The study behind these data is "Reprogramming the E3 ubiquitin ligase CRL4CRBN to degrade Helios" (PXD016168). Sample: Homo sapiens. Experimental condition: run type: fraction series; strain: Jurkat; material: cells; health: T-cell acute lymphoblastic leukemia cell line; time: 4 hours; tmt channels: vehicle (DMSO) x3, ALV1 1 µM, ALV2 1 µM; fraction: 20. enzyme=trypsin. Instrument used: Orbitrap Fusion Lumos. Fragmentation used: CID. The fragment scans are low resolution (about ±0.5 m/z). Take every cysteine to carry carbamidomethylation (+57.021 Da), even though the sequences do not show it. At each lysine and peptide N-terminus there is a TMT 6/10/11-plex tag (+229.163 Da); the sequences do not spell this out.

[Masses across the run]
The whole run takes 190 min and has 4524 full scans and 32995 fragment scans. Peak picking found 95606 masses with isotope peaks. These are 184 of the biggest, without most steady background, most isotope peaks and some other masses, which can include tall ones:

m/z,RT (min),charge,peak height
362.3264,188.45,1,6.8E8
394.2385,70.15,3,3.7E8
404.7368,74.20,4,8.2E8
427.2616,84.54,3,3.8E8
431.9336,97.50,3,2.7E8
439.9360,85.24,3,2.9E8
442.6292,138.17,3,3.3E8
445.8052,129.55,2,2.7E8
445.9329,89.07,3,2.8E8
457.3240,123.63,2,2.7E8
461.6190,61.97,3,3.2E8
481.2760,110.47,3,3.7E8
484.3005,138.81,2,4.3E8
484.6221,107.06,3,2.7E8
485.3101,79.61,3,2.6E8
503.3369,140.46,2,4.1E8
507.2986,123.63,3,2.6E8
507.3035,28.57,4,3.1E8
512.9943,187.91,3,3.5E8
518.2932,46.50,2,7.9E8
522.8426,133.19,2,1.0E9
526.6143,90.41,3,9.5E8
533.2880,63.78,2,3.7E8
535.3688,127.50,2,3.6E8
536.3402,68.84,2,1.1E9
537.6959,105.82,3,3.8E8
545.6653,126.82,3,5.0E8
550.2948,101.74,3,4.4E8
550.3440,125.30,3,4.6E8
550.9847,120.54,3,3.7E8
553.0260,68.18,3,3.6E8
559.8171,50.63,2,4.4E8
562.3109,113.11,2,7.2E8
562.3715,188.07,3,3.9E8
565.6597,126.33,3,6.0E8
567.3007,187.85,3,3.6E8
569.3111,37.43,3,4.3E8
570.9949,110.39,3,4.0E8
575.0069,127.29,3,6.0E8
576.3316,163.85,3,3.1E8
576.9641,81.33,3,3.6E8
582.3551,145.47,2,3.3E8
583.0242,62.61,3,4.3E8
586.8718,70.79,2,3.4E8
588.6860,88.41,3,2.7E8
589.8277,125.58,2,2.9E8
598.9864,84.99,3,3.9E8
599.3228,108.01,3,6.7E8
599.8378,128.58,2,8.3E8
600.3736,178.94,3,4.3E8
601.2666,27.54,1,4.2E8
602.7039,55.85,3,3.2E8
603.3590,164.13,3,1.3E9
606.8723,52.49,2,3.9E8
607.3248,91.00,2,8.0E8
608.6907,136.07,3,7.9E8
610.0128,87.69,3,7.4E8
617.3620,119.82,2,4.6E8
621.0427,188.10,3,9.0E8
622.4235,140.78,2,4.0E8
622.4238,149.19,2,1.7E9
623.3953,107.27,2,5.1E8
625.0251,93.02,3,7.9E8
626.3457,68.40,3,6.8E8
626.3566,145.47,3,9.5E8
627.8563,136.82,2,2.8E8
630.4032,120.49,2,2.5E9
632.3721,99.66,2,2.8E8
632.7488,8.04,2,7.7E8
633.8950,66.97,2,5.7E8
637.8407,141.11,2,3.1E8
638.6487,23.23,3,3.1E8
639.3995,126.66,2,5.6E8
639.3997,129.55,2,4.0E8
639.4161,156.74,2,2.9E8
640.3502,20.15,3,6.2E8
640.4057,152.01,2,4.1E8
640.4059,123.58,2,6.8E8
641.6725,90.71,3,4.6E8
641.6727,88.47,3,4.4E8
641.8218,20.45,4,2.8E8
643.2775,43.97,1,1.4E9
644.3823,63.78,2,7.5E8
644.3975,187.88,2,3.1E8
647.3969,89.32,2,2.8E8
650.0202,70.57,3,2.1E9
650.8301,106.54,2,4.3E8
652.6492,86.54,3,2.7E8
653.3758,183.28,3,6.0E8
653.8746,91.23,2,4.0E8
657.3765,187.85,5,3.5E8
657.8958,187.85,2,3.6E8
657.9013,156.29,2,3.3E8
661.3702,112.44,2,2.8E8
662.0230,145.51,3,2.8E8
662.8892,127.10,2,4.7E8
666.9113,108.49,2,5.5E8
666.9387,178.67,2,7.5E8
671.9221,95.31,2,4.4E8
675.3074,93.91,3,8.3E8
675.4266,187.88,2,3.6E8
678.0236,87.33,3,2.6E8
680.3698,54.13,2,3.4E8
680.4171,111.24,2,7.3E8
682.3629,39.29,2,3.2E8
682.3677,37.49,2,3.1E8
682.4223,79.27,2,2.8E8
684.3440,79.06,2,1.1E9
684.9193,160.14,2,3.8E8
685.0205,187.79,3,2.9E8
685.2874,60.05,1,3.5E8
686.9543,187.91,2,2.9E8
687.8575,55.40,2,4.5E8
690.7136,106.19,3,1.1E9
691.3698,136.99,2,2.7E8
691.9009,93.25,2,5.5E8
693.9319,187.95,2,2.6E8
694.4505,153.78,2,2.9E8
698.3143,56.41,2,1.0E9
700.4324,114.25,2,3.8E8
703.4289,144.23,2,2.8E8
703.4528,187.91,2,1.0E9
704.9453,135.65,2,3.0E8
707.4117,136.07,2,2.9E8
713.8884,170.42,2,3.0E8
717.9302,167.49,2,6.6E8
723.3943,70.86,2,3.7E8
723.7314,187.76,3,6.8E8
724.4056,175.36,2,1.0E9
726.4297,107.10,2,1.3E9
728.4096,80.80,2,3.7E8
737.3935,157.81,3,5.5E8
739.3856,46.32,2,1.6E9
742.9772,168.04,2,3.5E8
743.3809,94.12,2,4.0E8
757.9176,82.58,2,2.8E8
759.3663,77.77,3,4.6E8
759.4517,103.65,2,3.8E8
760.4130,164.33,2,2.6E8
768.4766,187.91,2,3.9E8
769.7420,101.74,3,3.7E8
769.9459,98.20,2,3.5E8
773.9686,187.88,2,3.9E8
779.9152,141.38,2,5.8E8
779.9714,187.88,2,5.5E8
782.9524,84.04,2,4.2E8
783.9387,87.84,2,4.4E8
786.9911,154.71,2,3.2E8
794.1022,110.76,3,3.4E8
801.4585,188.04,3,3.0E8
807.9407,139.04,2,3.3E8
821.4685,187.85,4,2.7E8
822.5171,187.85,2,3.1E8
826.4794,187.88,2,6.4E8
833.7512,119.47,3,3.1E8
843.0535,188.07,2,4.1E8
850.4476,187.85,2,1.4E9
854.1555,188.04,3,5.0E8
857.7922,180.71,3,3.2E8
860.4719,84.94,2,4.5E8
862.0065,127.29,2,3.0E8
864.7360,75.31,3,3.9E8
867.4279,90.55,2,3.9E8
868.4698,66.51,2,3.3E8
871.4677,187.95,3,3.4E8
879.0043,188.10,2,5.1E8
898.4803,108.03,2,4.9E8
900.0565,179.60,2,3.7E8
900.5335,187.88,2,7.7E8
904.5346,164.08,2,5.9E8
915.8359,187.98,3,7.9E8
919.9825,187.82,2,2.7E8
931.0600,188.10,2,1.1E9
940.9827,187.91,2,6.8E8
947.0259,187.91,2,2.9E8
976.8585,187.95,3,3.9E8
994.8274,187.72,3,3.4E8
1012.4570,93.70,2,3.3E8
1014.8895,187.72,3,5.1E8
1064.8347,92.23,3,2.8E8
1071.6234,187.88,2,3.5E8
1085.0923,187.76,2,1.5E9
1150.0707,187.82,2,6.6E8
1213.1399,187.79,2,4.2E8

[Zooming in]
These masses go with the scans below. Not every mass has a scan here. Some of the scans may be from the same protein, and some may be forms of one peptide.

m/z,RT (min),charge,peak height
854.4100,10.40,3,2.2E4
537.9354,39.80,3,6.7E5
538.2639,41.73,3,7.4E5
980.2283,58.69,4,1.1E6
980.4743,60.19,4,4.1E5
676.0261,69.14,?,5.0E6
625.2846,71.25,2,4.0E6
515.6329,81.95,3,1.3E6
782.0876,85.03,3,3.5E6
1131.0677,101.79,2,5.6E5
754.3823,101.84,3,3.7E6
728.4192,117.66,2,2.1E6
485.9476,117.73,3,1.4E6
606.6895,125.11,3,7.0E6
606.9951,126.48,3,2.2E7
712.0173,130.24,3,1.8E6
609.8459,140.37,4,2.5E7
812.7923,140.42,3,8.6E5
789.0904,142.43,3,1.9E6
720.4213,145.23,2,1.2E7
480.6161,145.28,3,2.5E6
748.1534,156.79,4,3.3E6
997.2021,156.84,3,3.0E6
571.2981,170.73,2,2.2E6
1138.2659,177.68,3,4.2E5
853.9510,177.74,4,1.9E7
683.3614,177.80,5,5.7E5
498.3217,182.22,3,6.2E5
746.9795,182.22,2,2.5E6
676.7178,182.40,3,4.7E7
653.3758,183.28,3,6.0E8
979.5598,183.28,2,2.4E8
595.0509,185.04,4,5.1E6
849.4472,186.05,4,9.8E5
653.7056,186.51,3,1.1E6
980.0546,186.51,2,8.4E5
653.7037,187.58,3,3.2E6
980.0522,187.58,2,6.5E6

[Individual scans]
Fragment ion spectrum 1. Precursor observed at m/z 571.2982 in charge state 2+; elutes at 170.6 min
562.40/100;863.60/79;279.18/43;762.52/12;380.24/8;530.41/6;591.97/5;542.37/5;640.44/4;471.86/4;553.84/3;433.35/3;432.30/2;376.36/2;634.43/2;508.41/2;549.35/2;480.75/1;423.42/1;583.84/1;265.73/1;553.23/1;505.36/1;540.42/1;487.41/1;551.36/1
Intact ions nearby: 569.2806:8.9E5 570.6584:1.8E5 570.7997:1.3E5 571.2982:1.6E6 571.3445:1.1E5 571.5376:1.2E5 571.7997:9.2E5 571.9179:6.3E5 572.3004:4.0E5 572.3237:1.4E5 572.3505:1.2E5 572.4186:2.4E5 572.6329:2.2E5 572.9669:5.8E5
Peak annotations:
  279.18 y2
  380.24 y3
  487.41 b2
  562.40 precursor-H2O²⁺
  634.43 b3
  762.52 b4
  863.60 b5
Top hit: AWFQTPY
Estimated confidence: 95%

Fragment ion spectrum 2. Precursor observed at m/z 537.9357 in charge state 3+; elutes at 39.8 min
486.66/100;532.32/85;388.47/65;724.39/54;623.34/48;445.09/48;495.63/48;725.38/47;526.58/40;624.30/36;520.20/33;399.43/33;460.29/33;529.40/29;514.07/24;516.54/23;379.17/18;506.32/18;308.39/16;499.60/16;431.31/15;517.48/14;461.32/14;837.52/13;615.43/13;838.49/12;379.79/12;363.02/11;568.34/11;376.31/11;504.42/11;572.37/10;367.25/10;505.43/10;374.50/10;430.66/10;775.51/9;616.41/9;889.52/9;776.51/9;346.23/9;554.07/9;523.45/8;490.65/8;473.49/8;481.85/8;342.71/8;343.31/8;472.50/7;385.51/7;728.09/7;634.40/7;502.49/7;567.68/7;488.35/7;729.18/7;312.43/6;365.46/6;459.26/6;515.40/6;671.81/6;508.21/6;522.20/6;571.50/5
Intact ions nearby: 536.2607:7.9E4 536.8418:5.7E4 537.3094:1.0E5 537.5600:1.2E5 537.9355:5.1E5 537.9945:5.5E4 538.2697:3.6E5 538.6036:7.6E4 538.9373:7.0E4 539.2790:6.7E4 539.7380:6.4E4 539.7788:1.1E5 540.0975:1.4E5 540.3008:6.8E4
Peak annotations:
  308.39 b3²⁺
  312.43 y5²⁺
  346.23 y3
  363.02 y6²⁺
  367.25 b1
  388.47 b4²⁺
  445.09 b5²⁺
  460.29 y4
  461.32 y4 13C
  495.63 b6²⁺
  499.60 y8²⁺
  532.32 precursor-H2O³⁺
  615.43 b3
  623.34 y5 or y10²⁺
  724.39 y6
  775.51 b4
  837.52 y7
Top hit: HFTCLTYNNGR
Estimated confidence: 99%

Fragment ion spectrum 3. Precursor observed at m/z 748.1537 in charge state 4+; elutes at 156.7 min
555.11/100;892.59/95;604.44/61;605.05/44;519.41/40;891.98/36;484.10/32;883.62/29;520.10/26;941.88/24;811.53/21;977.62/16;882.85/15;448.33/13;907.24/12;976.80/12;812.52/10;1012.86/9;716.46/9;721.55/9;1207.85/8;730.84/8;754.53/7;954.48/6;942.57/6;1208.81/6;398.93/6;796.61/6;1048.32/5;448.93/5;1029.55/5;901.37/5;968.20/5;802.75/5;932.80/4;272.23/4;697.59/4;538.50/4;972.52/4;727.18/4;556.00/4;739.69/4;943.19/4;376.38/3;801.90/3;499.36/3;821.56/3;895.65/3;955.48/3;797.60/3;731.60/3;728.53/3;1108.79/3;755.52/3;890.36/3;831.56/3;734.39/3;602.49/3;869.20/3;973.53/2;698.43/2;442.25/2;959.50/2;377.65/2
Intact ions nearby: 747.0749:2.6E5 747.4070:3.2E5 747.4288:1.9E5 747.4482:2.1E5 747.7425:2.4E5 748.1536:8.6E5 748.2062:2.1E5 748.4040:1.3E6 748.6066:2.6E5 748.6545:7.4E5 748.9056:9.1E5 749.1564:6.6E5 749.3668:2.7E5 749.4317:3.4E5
Peak annotations:
  272.23 y2
  448.33 b7²⁺
  484.10 b8²⁺
  499.36 y5
  519.41 b9²⁺
  555.11 b10²⁺
  604.44 b11²⁺
  697.59 b5
  698.43 b5 13C
  754.53 y8
  755.52 y8 13C
  796.61 b6
  797.60 b6 13C
  811.53 y9
  812.52 y9 13C
  831.56 b17-H2O²⁺
  891.98 y22²⁺
  895.65 b7
  941.88 y23²⁺
  976.80 y24²⁺
  1012.86 y25²⁺
  1048.32 y26²⁺
  1108.79 b10
  1207.85 b11
  1208.81 b11 13C
Top hit: PVEAAVVAAAVPSSGSGVGGGGTAGPGTGGLPR
Estimated confidence: 90%

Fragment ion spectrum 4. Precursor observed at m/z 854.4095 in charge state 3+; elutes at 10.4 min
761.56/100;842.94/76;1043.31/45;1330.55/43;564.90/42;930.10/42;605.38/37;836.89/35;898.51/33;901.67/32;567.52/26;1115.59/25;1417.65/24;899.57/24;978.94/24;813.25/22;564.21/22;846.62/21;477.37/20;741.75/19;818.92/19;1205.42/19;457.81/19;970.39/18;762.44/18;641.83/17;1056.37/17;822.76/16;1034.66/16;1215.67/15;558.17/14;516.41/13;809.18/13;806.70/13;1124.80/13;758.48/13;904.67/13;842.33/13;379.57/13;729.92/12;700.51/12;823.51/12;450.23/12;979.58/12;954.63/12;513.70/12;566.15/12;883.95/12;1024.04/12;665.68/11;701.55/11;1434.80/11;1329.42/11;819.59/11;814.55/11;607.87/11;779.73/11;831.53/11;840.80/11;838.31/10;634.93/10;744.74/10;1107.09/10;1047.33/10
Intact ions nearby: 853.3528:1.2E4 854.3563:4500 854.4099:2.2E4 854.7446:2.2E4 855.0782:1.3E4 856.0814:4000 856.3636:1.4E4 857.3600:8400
Peak annotations:
  477.37 y5
  516.41 b4
  605.38 y6
  665.68 y14²⁺
  758.48 b7 or y16²⁺
  761.56 y8
  762.44 y8 13C
  898.51 y9
  899.57 y9 13C
  978.94 b20²⁺
  1043.31 b21²⁺
  1215.67 b12-NH3
  1434.80 b14
Top hit: SAGAGQGSSNSVSDTGAHGVQGSSAR
Estimated confidence: 90%

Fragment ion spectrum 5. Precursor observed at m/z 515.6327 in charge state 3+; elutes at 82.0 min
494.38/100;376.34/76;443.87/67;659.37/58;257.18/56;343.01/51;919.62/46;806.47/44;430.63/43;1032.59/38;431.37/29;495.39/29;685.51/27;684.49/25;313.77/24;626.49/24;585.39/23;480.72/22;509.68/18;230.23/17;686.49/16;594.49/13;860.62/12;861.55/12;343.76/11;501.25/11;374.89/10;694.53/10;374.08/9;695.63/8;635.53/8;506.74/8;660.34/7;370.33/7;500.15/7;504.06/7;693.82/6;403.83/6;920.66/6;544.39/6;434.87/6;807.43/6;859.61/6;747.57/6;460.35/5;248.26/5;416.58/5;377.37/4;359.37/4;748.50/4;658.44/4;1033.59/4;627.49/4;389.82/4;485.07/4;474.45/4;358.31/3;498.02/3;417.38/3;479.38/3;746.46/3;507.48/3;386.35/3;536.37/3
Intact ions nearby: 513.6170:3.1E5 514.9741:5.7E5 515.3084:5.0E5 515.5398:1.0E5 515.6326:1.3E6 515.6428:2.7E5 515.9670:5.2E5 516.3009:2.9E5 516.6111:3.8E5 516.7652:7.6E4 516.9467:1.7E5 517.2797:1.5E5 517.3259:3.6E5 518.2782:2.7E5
Peak annotations:
  257.18 y2²⁺
  313.77 y3²⁺
  359.37 y1-NH3
  370.33 y4²⁺
  376.34 y1
  377.37 y1 13C
  403.83 b5²⁺
  443.87 y5²⁺
  460.35 b6²⁺
  501.25 y6²⁺
  509.68 precursor-H2O³⁺
  544.39 b3
  585.39 b8²⁺ or y8-H2O²⁺
  594.49 y8²⁺
  626.49 y3
  627.49 y3 13C
  659.37 b4
  660.34 b4 13C
  806.47 b5
  807.43 b5 13C
  919.62 b6
  920.66 b6 13C
  1032.59 b7
  1033.59 b7 13C
Top hit: QGEDFLLHK
Estimated confidence: 99%

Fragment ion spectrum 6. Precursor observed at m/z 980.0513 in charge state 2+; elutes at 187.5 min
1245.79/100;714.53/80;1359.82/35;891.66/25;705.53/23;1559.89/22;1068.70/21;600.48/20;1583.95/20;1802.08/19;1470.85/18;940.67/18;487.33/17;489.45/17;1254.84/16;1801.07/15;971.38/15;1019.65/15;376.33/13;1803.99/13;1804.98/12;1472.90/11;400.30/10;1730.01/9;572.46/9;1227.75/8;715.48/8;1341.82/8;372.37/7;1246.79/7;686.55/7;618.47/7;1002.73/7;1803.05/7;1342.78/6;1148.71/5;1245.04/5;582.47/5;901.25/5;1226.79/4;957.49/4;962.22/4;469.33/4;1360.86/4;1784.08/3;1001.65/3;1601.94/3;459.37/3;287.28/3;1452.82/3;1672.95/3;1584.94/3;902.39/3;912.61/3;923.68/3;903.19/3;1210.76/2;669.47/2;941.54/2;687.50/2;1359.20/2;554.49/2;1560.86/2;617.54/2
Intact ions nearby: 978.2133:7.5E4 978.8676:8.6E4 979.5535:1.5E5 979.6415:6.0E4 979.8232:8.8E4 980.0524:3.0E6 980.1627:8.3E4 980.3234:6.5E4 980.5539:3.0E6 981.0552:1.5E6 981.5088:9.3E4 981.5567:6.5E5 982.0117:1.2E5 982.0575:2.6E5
Peak annotations:
  287.28 b1
  372.37 a2
  376.33 y1
  400.30 b2
  459.37 a3
  469.33 b3-H2O
  487.33 b3
  489.45 y2
  572.46 a4
  582.47 b4-H2O
  600.48 b4
  618.47 y3
  686.55 a5
  705.53 y4
  714.53 b5
  715.48 b5 13C
  891.66 y5
  912.61 a7
  923.68 b7-NH3
  940.67 b7
  941.54 b7 13C
  971.38 precursor-H2O²⁺
  1001.65 y6-H2O
  1002.73 y6-NH3
  1019.65 y6
  1068.70 b8
  1148.71 y7
  1226.79 a9
  1227.75 y8-H2O
  1245.79 y8
  1246.79 y8 13C
  1254.84 b9
  1359.82 y9
  1360.86 y9 13C
  1452.82 b11-H2O
  1470.85 b11
  1472.90 y10
  1559.89 y11
  1560.86 y11 13C
  1583.95 b12
  1584.94 b12 13C
  1672.95 y12
Top hit: GISLNPEQWSQ(+0.98)LK
Estimated confidence: 99%

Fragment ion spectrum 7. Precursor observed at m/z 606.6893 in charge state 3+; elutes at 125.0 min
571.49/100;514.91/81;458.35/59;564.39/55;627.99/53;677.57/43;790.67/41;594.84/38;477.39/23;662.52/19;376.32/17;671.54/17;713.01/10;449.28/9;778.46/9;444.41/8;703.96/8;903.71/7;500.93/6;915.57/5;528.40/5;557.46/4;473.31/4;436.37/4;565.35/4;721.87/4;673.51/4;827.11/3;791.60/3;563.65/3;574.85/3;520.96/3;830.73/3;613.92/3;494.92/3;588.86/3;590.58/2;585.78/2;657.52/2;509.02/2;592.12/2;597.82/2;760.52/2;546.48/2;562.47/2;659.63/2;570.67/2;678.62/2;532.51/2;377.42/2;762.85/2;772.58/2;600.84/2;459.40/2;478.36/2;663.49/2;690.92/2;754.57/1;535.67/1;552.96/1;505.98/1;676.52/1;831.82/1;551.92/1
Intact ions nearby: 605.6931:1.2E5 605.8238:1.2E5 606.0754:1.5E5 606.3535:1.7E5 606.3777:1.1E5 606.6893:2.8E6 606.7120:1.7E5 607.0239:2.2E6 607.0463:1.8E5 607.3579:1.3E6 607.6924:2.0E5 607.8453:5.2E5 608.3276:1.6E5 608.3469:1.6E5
Peak annotations:
  376.32 y1
  377.42 y1 13C
  449.28 b6-H2O²⁺ or y10³⁺
  458.35 b6²⁺
  473.31 b2
  477.39 y2
  478.36 y2 13C
  514.91 b7²⁺
  520.96 y7²⁺
  564.39 y3
  565.35 y3 13C
  571.49 y8²⁺ or b8²⁺
  627.99 b9²⁺
  662.52 b10-H2O²⁺
  671.54 b10²⁺
  673.51 y10²⁺
  677.57 y4
  678.62 y4 13C
  713.01 b11-H2O²⁺
  778.46 b5
  790.67 y5
  791.60 y5 13C
  903.71 y6
  915.57 b6
Top hit: QDGFTHILLSTK
Estimated confidence: 99%

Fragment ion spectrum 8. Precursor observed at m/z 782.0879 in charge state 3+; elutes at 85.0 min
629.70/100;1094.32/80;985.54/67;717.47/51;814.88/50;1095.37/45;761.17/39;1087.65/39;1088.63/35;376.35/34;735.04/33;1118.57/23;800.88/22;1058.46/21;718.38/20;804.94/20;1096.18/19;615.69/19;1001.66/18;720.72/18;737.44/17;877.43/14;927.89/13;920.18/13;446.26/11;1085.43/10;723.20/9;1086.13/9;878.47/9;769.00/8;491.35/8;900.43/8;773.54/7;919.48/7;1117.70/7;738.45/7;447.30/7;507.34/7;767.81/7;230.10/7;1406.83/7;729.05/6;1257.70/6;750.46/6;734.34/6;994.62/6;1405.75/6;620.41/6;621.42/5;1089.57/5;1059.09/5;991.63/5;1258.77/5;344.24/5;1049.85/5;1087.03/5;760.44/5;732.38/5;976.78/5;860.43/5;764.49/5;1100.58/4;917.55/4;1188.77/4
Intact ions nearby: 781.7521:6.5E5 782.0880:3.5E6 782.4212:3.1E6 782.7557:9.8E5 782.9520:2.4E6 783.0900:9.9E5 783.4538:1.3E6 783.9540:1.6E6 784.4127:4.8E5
Peak annotations:
  344.24 b1
  376.35 y1
  491.35 y2
  507.34 b2
  620.41 y3
  629.70 b6²⁺
  717.47 y4
  718.38 y4 13C
  723.20 y8²⁺
  737.44 b4
  738.45 b4 13C
  804.94 y9²⁺
  814.88 b9²⁺
  877.43 y5
  878.47 y5 13C
  900.43 b5
  919.48 y11²⁺
  927.89 b11²⁺
  1087.65 y7
  1257.70 b6
  1258.77 b6 13C
Top hit: NYTEYKPLCPEDK
Estimated confidence: 99%

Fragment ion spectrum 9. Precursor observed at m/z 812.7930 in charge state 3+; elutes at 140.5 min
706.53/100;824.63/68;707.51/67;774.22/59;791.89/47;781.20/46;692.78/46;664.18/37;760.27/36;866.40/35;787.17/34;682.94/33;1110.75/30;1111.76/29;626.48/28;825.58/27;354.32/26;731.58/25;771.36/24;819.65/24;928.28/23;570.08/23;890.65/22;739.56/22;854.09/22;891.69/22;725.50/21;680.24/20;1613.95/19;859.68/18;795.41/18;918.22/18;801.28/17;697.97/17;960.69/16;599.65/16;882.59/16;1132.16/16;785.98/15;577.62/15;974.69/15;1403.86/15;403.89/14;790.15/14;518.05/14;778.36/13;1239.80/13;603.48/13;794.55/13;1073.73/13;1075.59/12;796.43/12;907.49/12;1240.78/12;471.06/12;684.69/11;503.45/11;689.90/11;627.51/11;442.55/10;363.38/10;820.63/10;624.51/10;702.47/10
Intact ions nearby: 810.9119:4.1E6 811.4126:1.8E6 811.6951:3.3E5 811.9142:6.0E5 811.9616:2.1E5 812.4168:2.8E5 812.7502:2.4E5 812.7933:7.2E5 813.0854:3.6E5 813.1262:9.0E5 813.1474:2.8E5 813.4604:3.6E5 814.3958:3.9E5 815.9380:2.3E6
Peak annotations:
  363.38 b5²⁺
  518.05 b8²⁺
  599.65 b9²⁺
  624.51 b4
  664.18 b10²⁺
  684.69 y18³⁺
  692.78 b11²⁺
  706.53 y6
  725.50 b5
  774.22 b12²⁺
  819.65 y7
  820.63 y7 13C
  824.63 b6
  825.58 b6 13C
  866.40 b14²⁺
  890.65 y8
  907.49 y16²⁺
  1110.75 y10
  1239.80 y11
  1240.78 y11 13C
Top hit: GVTHTVPIYEGYALPHAILR
Estimated confidence: 99%

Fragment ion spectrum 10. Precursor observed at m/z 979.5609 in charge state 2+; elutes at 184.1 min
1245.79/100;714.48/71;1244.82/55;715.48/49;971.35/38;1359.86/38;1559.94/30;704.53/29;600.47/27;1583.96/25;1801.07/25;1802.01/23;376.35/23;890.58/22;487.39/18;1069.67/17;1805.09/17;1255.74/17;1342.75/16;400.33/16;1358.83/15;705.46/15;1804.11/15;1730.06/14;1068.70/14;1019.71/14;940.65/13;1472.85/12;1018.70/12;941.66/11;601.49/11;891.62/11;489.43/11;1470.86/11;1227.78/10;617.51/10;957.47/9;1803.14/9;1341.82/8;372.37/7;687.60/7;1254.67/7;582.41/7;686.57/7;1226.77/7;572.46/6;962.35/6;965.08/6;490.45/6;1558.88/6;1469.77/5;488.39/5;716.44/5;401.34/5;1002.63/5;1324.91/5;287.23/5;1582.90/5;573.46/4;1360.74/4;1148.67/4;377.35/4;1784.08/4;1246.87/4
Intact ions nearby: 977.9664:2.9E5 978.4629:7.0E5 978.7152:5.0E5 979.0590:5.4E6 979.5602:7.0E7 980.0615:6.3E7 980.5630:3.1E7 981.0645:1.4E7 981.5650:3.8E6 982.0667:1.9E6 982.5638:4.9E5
Compared with scan 6, the neutral mass is about 0.98 Da lighter. The peaks in common include that scan's b3, b4, b5, b7, b8, b9, y1 and y2.
Peak annotations:
  287.23 b1
  372.37 a2
  376.35 y1
  377.35 y1 13C
  400.33 b2
  401.34 b2 13C
  487.39 b3
  488.39 b3 13C
  489.43 y2
  572.46 a4
  582.41 b4-H2O
  600.47 b4
  601.49 b4 13C
  617.51 y3
  687.60 y4-NH3
  704.53 y4
  705.46 y4 13C
  714.48 b5
  890.58 y5
  891.62 y5 13C
  940.65 b7
  1018.70 y6
  1068.70 b8
  1227.78 y8-NH3
  1244.82 y8
  1254.67 b9
  1358.83 y9
  1469.77 b11
  1558.88 y11
  1582.90 b12
Top hit: GISLNPEQWSQLK
Estimated confidence: 99%

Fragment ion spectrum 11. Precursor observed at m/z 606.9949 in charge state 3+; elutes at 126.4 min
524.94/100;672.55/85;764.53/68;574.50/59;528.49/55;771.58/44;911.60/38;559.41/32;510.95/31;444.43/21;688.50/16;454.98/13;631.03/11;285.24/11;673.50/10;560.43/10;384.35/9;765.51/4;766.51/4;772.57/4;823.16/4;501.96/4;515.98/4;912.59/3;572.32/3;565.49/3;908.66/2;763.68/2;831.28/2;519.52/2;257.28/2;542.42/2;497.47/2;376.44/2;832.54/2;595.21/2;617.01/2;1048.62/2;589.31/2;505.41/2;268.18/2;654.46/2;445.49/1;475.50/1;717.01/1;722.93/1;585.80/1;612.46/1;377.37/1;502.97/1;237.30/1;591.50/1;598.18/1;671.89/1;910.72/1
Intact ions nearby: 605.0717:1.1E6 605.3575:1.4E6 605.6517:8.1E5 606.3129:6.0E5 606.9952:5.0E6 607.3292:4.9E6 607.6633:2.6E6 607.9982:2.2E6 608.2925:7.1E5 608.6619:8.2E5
Peak annotations: no ion series assigned
Top hit: no reliable match

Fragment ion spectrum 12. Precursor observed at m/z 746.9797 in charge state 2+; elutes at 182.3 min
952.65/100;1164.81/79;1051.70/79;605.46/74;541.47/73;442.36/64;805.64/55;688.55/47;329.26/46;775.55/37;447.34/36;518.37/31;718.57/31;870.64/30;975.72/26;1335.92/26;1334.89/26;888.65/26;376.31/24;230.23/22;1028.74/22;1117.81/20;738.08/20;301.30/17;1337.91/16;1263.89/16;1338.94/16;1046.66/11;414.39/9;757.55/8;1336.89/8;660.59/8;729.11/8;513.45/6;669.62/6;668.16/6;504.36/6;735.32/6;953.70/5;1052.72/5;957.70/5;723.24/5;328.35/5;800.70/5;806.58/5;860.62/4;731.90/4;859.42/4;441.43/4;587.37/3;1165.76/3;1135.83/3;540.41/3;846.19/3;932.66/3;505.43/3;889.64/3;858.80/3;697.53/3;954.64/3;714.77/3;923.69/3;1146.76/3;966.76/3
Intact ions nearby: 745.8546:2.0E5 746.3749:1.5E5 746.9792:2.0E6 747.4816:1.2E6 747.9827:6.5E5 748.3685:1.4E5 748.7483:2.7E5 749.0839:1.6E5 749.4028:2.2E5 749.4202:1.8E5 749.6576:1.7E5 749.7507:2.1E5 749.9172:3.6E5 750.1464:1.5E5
Peak annotations:
  301.30 a1
  329.26 b1
  376.31 y1
  414.39 a2
  442.36 b2
  447.34 y2
  513.45 a3
  518.37 y3
  541.47 b3
  587.37 y4-H2O
  605.46 y4
  660.59 a4
  688.55 b4
  718.57 y5
  738.08 precursor-H2O²⁺
  757.55 b5-H2O
  775.55 b5
  805.64 y6
  806.58 y6 13C
  860.62 a6
  870.64 b6-H2O
  888.65 b6
  889.64 b6 13C
  952.65 y7
  953.70 y7 13C
  957.70 b7-H2O
  975.72 b7
  1028.74 b8-H2O
  1046.66 b8
  1051.70 y8
  1052.72 y8 13C
  1117.81 b9
  1146.76 y9-H2O
  1164.81 y9
  1165.76 y9 13C
Top hit: VIVFSLSAAK
Estimated confidence: 99%

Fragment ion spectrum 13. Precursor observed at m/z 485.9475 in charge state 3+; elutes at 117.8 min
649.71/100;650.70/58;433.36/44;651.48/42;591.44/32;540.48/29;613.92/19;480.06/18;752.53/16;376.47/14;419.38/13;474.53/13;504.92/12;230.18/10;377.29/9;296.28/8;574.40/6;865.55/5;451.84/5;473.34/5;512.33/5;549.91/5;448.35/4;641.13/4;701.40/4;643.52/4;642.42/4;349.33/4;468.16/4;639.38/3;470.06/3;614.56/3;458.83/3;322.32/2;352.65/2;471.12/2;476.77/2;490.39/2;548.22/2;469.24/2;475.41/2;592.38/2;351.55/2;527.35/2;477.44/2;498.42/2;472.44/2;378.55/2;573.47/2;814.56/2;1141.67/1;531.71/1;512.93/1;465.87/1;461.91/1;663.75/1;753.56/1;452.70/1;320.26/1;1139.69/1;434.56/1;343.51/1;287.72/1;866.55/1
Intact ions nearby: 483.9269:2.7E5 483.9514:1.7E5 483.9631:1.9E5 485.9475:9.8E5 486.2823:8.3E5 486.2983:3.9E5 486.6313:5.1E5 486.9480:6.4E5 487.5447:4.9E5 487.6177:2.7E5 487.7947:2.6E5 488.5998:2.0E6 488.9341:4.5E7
Peak annotations:
  296.28 y3²⁺
  376.47 y1
  433.36 b5²⁺
  473.34 y2-NH3
  480.06 precursor-H2O³⁺
  490.39 y2
  574.40 y3-NH3
  591.44 y3
  592.38 y3 13C
  639.38 b3
  752.53 b4
  753.56 b4 13C
  865.55 b5
  866.55 b5 13C
Top hit: DFM(+15.99)LITNK
Estimated confidence: 98%

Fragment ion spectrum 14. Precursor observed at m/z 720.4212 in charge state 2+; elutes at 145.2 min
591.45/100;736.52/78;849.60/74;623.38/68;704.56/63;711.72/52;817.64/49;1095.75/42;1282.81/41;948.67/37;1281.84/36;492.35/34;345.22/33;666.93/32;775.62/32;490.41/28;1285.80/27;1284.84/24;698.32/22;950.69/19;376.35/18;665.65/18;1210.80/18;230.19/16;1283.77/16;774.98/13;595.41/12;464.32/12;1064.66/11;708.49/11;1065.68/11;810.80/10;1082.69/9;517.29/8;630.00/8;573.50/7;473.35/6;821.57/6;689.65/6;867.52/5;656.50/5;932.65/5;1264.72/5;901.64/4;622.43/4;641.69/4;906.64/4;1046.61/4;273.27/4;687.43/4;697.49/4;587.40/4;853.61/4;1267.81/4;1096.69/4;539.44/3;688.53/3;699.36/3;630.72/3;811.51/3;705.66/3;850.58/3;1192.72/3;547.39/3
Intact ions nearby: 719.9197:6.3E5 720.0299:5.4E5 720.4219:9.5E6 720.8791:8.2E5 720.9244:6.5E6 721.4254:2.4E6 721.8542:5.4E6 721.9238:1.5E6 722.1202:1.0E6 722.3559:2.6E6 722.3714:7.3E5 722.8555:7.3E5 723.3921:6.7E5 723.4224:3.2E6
Compared with scan 13, the neutral mass is about 15.99 Da lighter. Recurring here: scan 13's y1, y2 and y3. Moved by the same mass: scan 13's b3 to 623.38, b4 to 736.52, b5 to 849.60.
Peak annotations:
  345.22 b1
  376.35 y1
  464.32 a2
  473.35 y2-NH3
  490.41 y2
  492.35 b2
  539.44 y7-H2O²⁺
  573.50 y3-H2O
  591.45 y3
  595.41 a3
  623.38 b3
  687.43 y4-NH3
  704.56 y4
  705.66 y4 13C
  708.49 a4
  711.72 precursor-H2O²⁺
  736.52 b4
  817.64 y5
  821.57 a5
  849.60 b5
  850.58 b5 13C
  932.65 b6-H2O
  948.67 y6
  950.69 b6
  1046.61 b7-H2O
  1064.66 b7
  1095.75 y7
  1096.69 y7 13C
Top hit: DFMLITNK
Estimated confidence: 99%

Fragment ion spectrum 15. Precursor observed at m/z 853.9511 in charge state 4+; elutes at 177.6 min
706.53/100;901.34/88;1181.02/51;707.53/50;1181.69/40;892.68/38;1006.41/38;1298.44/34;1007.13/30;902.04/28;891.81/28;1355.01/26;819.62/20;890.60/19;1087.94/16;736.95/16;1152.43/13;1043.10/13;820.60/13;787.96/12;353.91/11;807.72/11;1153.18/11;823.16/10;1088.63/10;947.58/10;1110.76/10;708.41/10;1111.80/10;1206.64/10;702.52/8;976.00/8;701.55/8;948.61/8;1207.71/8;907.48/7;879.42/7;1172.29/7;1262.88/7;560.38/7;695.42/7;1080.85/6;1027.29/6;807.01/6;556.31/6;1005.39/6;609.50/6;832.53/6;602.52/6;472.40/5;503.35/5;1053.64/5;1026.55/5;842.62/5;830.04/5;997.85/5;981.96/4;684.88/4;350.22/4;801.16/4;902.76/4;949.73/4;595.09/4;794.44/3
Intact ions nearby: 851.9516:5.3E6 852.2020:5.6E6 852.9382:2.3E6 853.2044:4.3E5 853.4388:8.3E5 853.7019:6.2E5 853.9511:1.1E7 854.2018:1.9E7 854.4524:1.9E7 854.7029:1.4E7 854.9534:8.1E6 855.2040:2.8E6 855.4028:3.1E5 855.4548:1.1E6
Relative to scan 9, the neutral mass is about 976.42 Da heavier. Recurring here: that scan's y6, y7, y8 and y10. Moved by the same mass, divided by the ion's charge: that scan's b8²⁺ to 1006.41 (b18²⁺ here), b9²⁺ to 1087.94 (b19²⁺ here), b10²⁺ to 1152.43 (b20²⁺ here), b11²⁺ to 1181.02 (b21²⁺ here).
Peak annotations:
  353.91 y6²⁺
  472.40 y4
  602.52 b4
  609.50 y5
  701.55 b5
  706.53 y6
  707.53 y6 13C
  801.16 b14²⁺
  807.01 y14²⁺
  819.62 y7
  820.60 y7 13C
  823.16 y23³⁺
  832.53 b6
  842.62 b15-H2O²⁺
  890.60 y8
  901.34 b16²⁺
  947.58 b7
  948.61 b7 13C
  976.00 y17²⁺ or y27³⁺
  1006.41 b18²⁺
  1053.64 y9
  1087.94 b19²⁺
  1110.76 y10
  1152.43 b20²⁺
  1181.02 b21²⁺
  1206.64 b10
  1207.71 b10 13C
Top hit: TTGIVMDSGDGVTHTVPIYEGYALPHAILR
Estimated confidence: 99%

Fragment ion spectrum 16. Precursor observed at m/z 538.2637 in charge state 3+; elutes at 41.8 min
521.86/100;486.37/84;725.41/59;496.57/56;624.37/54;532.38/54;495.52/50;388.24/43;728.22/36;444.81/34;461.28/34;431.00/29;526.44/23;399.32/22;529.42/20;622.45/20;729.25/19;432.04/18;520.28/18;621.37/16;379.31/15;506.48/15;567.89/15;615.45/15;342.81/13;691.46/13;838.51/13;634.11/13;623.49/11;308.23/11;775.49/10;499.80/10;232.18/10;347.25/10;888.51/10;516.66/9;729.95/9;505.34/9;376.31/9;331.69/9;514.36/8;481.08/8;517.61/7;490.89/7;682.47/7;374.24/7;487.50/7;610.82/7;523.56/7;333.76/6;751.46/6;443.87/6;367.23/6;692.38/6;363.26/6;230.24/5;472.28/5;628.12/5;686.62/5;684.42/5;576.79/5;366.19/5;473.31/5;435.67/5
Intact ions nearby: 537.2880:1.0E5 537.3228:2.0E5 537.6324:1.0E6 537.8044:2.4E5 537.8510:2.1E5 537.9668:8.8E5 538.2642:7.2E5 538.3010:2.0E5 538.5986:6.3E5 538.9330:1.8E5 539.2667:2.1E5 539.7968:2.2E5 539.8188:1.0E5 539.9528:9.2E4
Relative to scan 2, the neutral mass is about 0.98 Da heavier. Recurring here: that scan's b3, b3²⁺, b4, b4²⁺, b5²⁺, b6²⁺, y6²⁺ and y8²⁺.
Peak annotations:
  232.18 y2
  308.23 b3²⁺
  347.25 y3
  363.26 y6²⁺
  367.23 b1
  388.24 b4²⁺
  444.81 b5²⁺
  461.28 y4
  486.37 a2
  495.52 b6²⁺
  499.80 y8²⁺
  514.36 b2
  532.38 precursor-H2O³⁺
  567.89 b7-H2O²⁺
  576.79 b7²⁺
  615.45 b3
  624.37 y5
  634.11 b8²⁺
  691.46 b9²⁺
  725.41 y6
  775.49 b4
  838.51 y7
  888.51 b5
Top hit: HFTCLTYNN(+0.98)GR
Estimated confidence: 95%

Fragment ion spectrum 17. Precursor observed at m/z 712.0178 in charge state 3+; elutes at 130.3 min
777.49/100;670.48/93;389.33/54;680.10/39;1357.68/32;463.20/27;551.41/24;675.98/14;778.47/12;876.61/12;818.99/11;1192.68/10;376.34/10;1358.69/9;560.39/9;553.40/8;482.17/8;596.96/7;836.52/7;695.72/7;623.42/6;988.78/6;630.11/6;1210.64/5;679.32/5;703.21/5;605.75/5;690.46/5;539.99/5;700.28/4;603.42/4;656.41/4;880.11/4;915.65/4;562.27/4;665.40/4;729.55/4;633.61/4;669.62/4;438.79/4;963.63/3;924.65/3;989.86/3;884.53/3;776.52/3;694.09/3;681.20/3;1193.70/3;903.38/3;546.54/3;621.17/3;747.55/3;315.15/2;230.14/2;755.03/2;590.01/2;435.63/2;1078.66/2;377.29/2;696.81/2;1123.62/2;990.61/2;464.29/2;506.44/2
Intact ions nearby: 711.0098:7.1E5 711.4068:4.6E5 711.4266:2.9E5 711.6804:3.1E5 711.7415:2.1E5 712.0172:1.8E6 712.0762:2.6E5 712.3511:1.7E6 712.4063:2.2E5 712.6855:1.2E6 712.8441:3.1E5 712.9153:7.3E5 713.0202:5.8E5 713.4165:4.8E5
Peak annotations:
  376.34 y1
  377.29 y1 13C
  389.33 y5²⁺
  463.20 y2 or y6²⁺
  506.44 y7²⁺
  553.40 b7-H2O²⁺
  623.42 y3
  670.48 b9-H2O²⁺
  729.55 b4
  777.49 y5
  778.47 y5 13C
  836.52 b12²⁺
  876.61 b5
  924.65 y6
  963.63 b6
  1123.62 b7
  1192.68 b8-H2O
  1193.70 b8-H2O 13C
  1210.64 b8
  1357.68 b9
  1358.69 b9 13C
Top hit: EQELFSCSFPGCSK
Estimated confidence: 99%

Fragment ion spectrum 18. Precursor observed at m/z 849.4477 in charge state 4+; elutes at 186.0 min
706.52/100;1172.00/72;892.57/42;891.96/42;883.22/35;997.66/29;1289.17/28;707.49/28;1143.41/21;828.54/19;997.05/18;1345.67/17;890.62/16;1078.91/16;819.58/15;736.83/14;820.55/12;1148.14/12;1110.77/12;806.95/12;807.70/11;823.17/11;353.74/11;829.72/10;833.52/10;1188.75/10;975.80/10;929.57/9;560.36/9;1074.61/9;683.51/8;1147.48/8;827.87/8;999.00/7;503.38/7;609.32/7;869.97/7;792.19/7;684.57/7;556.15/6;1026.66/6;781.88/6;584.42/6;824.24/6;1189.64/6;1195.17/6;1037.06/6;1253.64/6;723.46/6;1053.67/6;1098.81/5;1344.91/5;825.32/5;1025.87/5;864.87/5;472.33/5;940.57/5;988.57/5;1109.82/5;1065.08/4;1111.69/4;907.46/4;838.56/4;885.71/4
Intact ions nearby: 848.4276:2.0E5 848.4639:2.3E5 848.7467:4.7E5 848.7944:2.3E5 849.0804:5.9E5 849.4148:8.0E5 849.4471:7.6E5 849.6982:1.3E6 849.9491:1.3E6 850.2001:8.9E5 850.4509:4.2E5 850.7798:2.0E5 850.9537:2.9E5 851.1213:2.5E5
Peak annotations:
  353.74 y6²⁺
  472.33 y4
  584.42 b4
  609.32 y5
  683.51 b5
  706.52 y6
  707.49 y6 13C
  736.83 y20³⁺
  792.19 b14²⁺
  806.95 y14²⁺
  819.58 y7
  823.17 y23³⁺
  833.52 b15-H2O²⁺
  883.22 b16-H2O²⁺
  890.62 y8
  891.96 b16²⁺
  929.57 b7
  940.57 b17²⁺
  975.80 y17²⁺ or y27³⁺
  997.05 b18²⁺
  1053.67 y9
  1074.61 b29³⁺
  1078.91 b19²⁺
  1110.77 y10
  1111.69 y10 13C
  1143.41 b20²⁺
  1172.00 b21²⁺
  1188.75 b10
  1189.64 b10 13C
  1344.91 b12
  1345.67 b24²⁺
Top hit: TT(-18.01)GIVMDSGDGVTHTVPIYEGYALPHAILR
Estimated confidence: 40%
Alternatives: T(-18.01)TGIVMDSGDGVTHTVPIYEGYALPHAILR (40%)

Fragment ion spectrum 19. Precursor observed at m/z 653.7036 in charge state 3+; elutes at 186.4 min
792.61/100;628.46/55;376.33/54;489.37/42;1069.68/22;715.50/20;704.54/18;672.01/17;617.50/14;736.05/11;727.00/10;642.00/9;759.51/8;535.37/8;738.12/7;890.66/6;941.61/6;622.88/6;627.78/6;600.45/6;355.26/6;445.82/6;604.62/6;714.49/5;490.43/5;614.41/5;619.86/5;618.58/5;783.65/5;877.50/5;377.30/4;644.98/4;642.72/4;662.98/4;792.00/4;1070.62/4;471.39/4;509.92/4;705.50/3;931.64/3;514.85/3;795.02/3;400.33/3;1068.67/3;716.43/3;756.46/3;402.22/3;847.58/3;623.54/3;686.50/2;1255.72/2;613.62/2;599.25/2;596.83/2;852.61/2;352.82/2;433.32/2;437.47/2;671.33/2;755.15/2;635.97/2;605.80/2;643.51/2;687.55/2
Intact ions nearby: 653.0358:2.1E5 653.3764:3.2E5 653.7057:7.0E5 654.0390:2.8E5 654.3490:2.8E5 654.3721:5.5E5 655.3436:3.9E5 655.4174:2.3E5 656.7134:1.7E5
The same neutral mass as scan 6, in a different charge state. A modification may sit on another residue here, which would move the fragments between the two sites. Shared peaks include that scan's b2, y1 and y2.
Peak annotations:
  352.82 y4²⁺
  376.33 y1
  377.30 y1 13C
  400.33 b2
  445.82 y5²⁺
  489.37 y2
  490.43 y2 13C
  509.92 y6²⁺
  535.37 b8²⁺
  617.50 y3
  618.58 y3 13C
  622.88 y8²⁺
  628.46 b9²⁺
  686.50 y4-H2O
  704.54 y4
  705.50 y4 13C
  715.50 b5
  716.43 b5 13C
  727.00 b11-H2O²⁺
  736.05 b11²⁺
  792.61 b12²⁺
  890.66 y5
  941.61 b7
  1069.68 b8
  1070.62 b8 13C
  1255.72 b9
Top hit: GISLN(+0.98)PEQWSQLK
Estimated confidence: 98%

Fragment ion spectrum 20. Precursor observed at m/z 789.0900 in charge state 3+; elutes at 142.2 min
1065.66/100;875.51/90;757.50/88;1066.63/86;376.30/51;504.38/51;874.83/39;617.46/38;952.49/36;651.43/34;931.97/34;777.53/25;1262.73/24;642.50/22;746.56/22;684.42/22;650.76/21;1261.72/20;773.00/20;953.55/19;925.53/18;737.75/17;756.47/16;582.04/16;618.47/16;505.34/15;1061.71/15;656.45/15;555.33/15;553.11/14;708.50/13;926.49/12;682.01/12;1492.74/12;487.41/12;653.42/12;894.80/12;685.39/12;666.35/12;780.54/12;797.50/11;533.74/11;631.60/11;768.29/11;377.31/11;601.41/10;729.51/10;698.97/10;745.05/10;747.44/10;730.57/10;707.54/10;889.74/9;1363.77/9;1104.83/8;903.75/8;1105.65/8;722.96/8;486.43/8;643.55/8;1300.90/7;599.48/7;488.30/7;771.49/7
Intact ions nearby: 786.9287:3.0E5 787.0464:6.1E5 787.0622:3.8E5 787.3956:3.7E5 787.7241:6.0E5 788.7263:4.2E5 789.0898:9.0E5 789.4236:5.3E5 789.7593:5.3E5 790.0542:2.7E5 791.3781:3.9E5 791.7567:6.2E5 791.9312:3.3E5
Peak annotations:
  376.30 y1
  377.31 y1 13C
  486.43 y2-H2O
  504.38 y2
  505.34 y2 13C
  553.11 y7²⁺
  582.04 b8²⁺
  599.48 y3-H2O
  617.46 y3
  618.47 y3 13C
  631.60 b9²⁺
  682.01 b10²⁺
  707.54 y10²⁺
  708.50 b4
  729.51 y4-NH3
  746.56 y4 or b11²⁺
  874.83 b13²⁺
  952.49 b6
  953.55 b6 13C
  1065.66 b7
  1066.63 b7 13C
  1261.72 b9
  1300.90 y9
Top hit: SYEVDELPVTEQELQK
Estimated confidence: 99%

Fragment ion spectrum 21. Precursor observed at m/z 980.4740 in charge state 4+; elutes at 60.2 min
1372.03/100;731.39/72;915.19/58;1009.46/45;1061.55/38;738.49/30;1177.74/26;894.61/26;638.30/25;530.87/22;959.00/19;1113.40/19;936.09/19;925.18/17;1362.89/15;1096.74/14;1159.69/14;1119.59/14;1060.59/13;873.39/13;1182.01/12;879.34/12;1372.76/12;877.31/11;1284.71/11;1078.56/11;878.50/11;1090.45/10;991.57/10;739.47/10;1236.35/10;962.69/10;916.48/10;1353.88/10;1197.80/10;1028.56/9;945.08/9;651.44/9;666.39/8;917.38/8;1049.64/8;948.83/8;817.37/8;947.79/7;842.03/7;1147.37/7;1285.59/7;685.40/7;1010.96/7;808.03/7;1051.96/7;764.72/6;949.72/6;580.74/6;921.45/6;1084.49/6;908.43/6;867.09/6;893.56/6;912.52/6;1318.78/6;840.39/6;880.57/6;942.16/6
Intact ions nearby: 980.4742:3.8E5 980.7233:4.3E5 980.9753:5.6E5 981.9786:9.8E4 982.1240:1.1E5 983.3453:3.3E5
Peak annotations:
  651.44 y4
  738.49 y5
  739.47 y5 13C
  842.03 b14²⁺
  879.34 b23³⁺
  894.61 y7
  915.19 y25³⁺
  991.57 b7 or y8-H2O
  1009.46 y8
  1028.56 b28³⁺
  1060.59 b8-H2O
  1061.55 b29³⁺
  1078.56 b8
  1096.74 y9
  1159.69 b9-H2O
  1177.74 b9
  1182.01 b20²⁺ or b33³⁺
  1197.80 y10
  1236.35 y22²⁺
  1284.71 y11
  1285.59 y11 13C
  1362.89 y25-H2O²⁺
  1372.03 y25²⁺
Top hit: DDSSEDISVPSSPHTEAIQHSSVSTSN(+0.98)GVSSTSK
Estimated confidence: 85%

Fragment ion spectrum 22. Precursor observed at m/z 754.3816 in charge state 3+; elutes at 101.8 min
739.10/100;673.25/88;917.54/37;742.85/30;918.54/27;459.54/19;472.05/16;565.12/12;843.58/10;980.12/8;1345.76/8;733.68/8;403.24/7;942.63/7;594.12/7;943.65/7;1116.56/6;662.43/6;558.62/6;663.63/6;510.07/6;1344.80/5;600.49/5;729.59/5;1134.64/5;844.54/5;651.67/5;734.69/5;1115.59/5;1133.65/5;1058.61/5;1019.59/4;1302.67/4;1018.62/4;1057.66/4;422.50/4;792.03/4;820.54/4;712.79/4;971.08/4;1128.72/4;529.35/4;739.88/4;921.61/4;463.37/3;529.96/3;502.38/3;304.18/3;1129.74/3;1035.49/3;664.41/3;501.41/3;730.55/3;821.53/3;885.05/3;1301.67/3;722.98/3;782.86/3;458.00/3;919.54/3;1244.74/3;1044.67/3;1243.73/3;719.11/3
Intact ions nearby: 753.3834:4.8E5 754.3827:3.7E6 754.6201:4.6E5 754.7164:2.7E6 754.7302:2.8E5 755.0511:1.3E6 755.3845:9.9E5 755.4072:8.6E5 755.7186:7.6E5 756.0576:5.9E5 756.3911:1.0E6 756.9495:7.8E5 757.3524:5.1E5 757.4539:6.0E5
Peak annotations:
  304.18 y2
  403.24 y3
  459.54 y8²⁺
  472.05 b7²⁺
  501.41 b3
  502.38 y4
  510.07 y9²⁺
  565.12 b9²⁺
  600.49 b4
  662.43 y5
  673.25 b11²⁺
  729.59 b5
  730.55 b5 13C
  820.54 y7
  843.58 b6
  844.54 b6 13C
  917.54 y8
  918.54 y8 13C
  942.63 b7
  1018.62 y9
  1057.66 b8
  1115.59 y10-H2O
  1116.56 y10-NH3
  1128.72 b9
  1129.74 b9 13C
  1133.65 y10
  1243.73 b10
  1301.67 y12-H2O
  1302.67 y12-NH3
  1344.80 b11
Top hit: IASVENVDADTPSACVVER
Estimated confidence: 99%

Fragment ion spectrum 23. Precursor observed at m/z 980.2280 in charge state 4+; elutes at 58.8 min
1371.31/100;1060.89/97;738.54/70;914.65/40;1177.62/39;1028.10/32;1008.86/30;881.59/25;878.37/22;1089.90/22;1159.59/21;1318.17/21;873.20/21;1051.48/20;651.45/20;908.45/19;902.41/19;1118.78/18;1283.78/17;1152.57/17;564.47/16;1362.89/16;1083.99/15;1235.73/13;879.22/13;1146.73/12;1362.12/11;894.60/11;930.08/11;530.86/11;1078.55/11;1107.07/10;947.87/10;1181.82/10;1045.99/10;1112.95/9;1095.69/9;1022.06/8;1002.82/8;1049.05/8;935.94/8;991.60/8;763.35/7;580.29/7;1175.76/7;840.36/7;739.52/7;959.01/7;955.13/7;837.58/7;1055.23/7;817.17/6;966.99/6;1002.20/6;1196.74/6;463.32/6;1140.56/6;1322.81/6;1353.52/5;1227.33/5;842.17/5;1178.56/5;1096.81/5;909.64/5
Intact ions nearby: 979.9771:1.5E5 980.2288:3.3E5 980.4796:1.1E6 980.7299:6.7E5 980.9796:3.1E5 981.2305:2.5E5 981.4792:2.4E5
Against scan 21, the neutral mass is about 0.98 Da lighter. Recurring here: that scan's b8, b9, b14²⁺, b28³⁺, y4, y5 and y7.
Peak annotations:
  463.32 y2
  564.47 y3
  651.45 y4
  738.54 y5
  739.52 y5 13C
  763.35 b5
  837.58 y6
  842.17 b14²⁺
  878.37 b6
  879.22 b6 13C
  894.60 y7
  908.45 b24³⁺
  914.65 y25³⁺
  947.87 y26³⁺
  1028.10 b28³⁺
  1049.05 b18²⁺
  1060.89 b29³⁺
  1078.55 b8
  1095.69 y9
  1096.81 y9 13C
  1118.78 y20²⁺
  1159.59 b9-H2O
  1177.62 b9
  1178.56 b9 13C
  1181.82 b20²⁺
  1196.74 y10
  1235.73 y22²⁺
  1283.78 y11
  1318.17 b23²⁺
  1322.81 y24²⁺
  1371.31 y25²⁺
Top hit: DDSSEDISVPSSPHTEAIQHSSVSTSNGVSSTSK
Estimated confidence: 99%

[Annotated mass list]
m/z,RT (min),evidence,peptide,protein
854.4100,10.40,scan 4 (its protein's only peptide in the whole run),SAGAGQGSSNSVSDTGAHGVQGSSAR,SETD5 (rests on one peptide)
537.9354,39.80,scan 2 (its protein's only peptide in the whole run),HFTCLTYNNGR,POLR1E (rests on one peptide)
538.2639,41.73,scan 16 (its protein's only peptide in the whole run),HFTCLTYNN(+0.98)GR,POLR1E (rests on one peptide)
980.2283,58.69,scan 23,DDSSEDISVPSSPHTEAIQHSSVSTSNGVSSTSK,ATF2
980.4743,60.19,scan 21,DDSSEDISVPSSPHTEAIQHSSVSTSN(+0.98)GVSSTSK,ATF2
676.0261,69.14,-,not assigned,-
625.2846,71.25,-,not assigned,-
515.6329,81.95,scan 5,QGEDFLLHK,ZSCAN5A (or a close relative)
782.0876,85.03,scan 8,NYTEYKPLCPEDK,FHIP2A
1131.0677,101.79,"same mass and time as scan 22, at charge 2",IASVENVDADTPSACVVER,ZSCAN5A
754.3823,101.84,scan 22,IASVENVDADTPSACVVER,ZSCAN5A
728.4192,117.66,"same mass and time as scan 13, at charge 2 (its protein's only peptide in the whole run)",DFM(+15.99)LITNK,CHURC1 (rests on one peptide)
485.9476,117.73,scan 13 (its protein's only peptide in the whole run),DFM(+15.99)LITNK,CHURC1 (rests on one peptide)
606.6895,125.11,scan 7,QDGFTHILLSTK,CDYL
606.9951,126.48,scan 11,not assigned,-
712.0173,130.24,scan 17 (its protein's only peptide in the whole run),EQELFSCSFPGCSK,ZXDA (or a close relative) (rests on one peptide)
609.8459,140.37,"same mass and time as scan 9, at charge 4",GVTHTVPIYEGYALPHAILR,ACTG1 (or a close relative)
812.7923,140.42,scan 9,GVTHTVPIYEGYALPHAILR,ACTG1 (or a close relative)
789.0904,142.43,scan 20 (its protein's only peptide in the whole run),SYEVDELPVTEQELQK,VPS13D (rests on one peptide)
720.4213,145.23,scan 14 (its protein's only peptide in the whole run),DFMLITNK,CHURC1 (rests on one peptide)
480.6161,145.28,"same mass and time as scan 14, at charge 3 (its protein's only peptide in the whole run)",DFMLITNK,CHURC1 (rests on one peptide)
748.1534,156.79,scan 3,PVEAAVVAAAVPSSGSGVGGGGTAGPGTGGLPR,TOMM70
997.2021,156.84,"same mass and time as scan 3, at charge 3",PVEAAVVAAAVPSSGSGVGGGGTAGPGTGGLPR,TOMM70
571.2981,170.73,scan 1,AWFQTPY,CDYL (or a close relative)
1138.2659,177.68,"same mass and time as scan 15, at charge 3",TTGIVMDSGDGVTHTVPIYEGYALPHAILR,ACTG1 (or a close relative)
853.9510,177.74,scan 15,TTGIVMDSGDGVTHTVPIYEGYALPHAILR,ACTG1 (or a close relative)
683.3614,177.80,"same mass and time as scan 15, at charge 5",TTGIVMDSGDGVTHTVPIYEGYALPHAILR,ACTG1 (or a close relative)
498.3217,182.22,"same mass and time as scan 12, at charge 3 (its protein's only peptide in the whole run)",VIVFSLSAAK,KPTN (rests on one peptide)
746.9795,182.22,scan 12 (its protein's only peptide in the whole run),VIVFSLSAAK,KPTN (rests on one peptide)
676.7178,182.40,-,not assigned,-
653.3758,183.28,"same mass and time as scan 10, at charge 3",GISLNPEQWSQLK,SUB1
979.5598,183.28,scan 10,GISLNPEQWSQLK,SUB1
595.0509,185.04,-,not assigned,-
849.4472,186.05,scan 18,TT(-18.01)GIVMDSGDGVTHTVPIYEGYALPHAILR (site uncertain),ACTG1 (or a close relative)
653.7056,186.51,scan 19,GISLN(+0.98)PEQWSQLK,SUB1
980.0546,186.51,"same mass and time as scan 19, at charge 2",GISLN(+0.98)PEQWSQLK,SUB1
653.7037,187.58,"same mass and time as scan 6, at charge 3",GISLNPEQWSQ(+0.98)LK,SUB1
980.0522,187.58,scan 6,GISLNPEQWSQ(+0.98)LK,SUB1

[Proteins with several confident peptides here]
- Scans 1 and 7: 2 peptides of Chromodomain Y-like protein (CDYL, Q9Y232). These scans cover residues 349-360 and 469-475 of its 598 residues. 1 of the peptides could also come from a close relative.
- Scans 5 and 22: 2 peptides of Zinc finger and SCAN domain-containing protein 5A (ZSCAN5A, Q9BUG6). These scans cover residues 196-204 and 261-279 of its 496 residues. 1 of the peptides could also come from a close relative.
- Scans 9, 15 and 18: 2 peptides of Actin, cytoplasmic 2 (ACTG1, P63261). These scans cover residues 148-177 of its 375 residues. Each could also come from a close relative.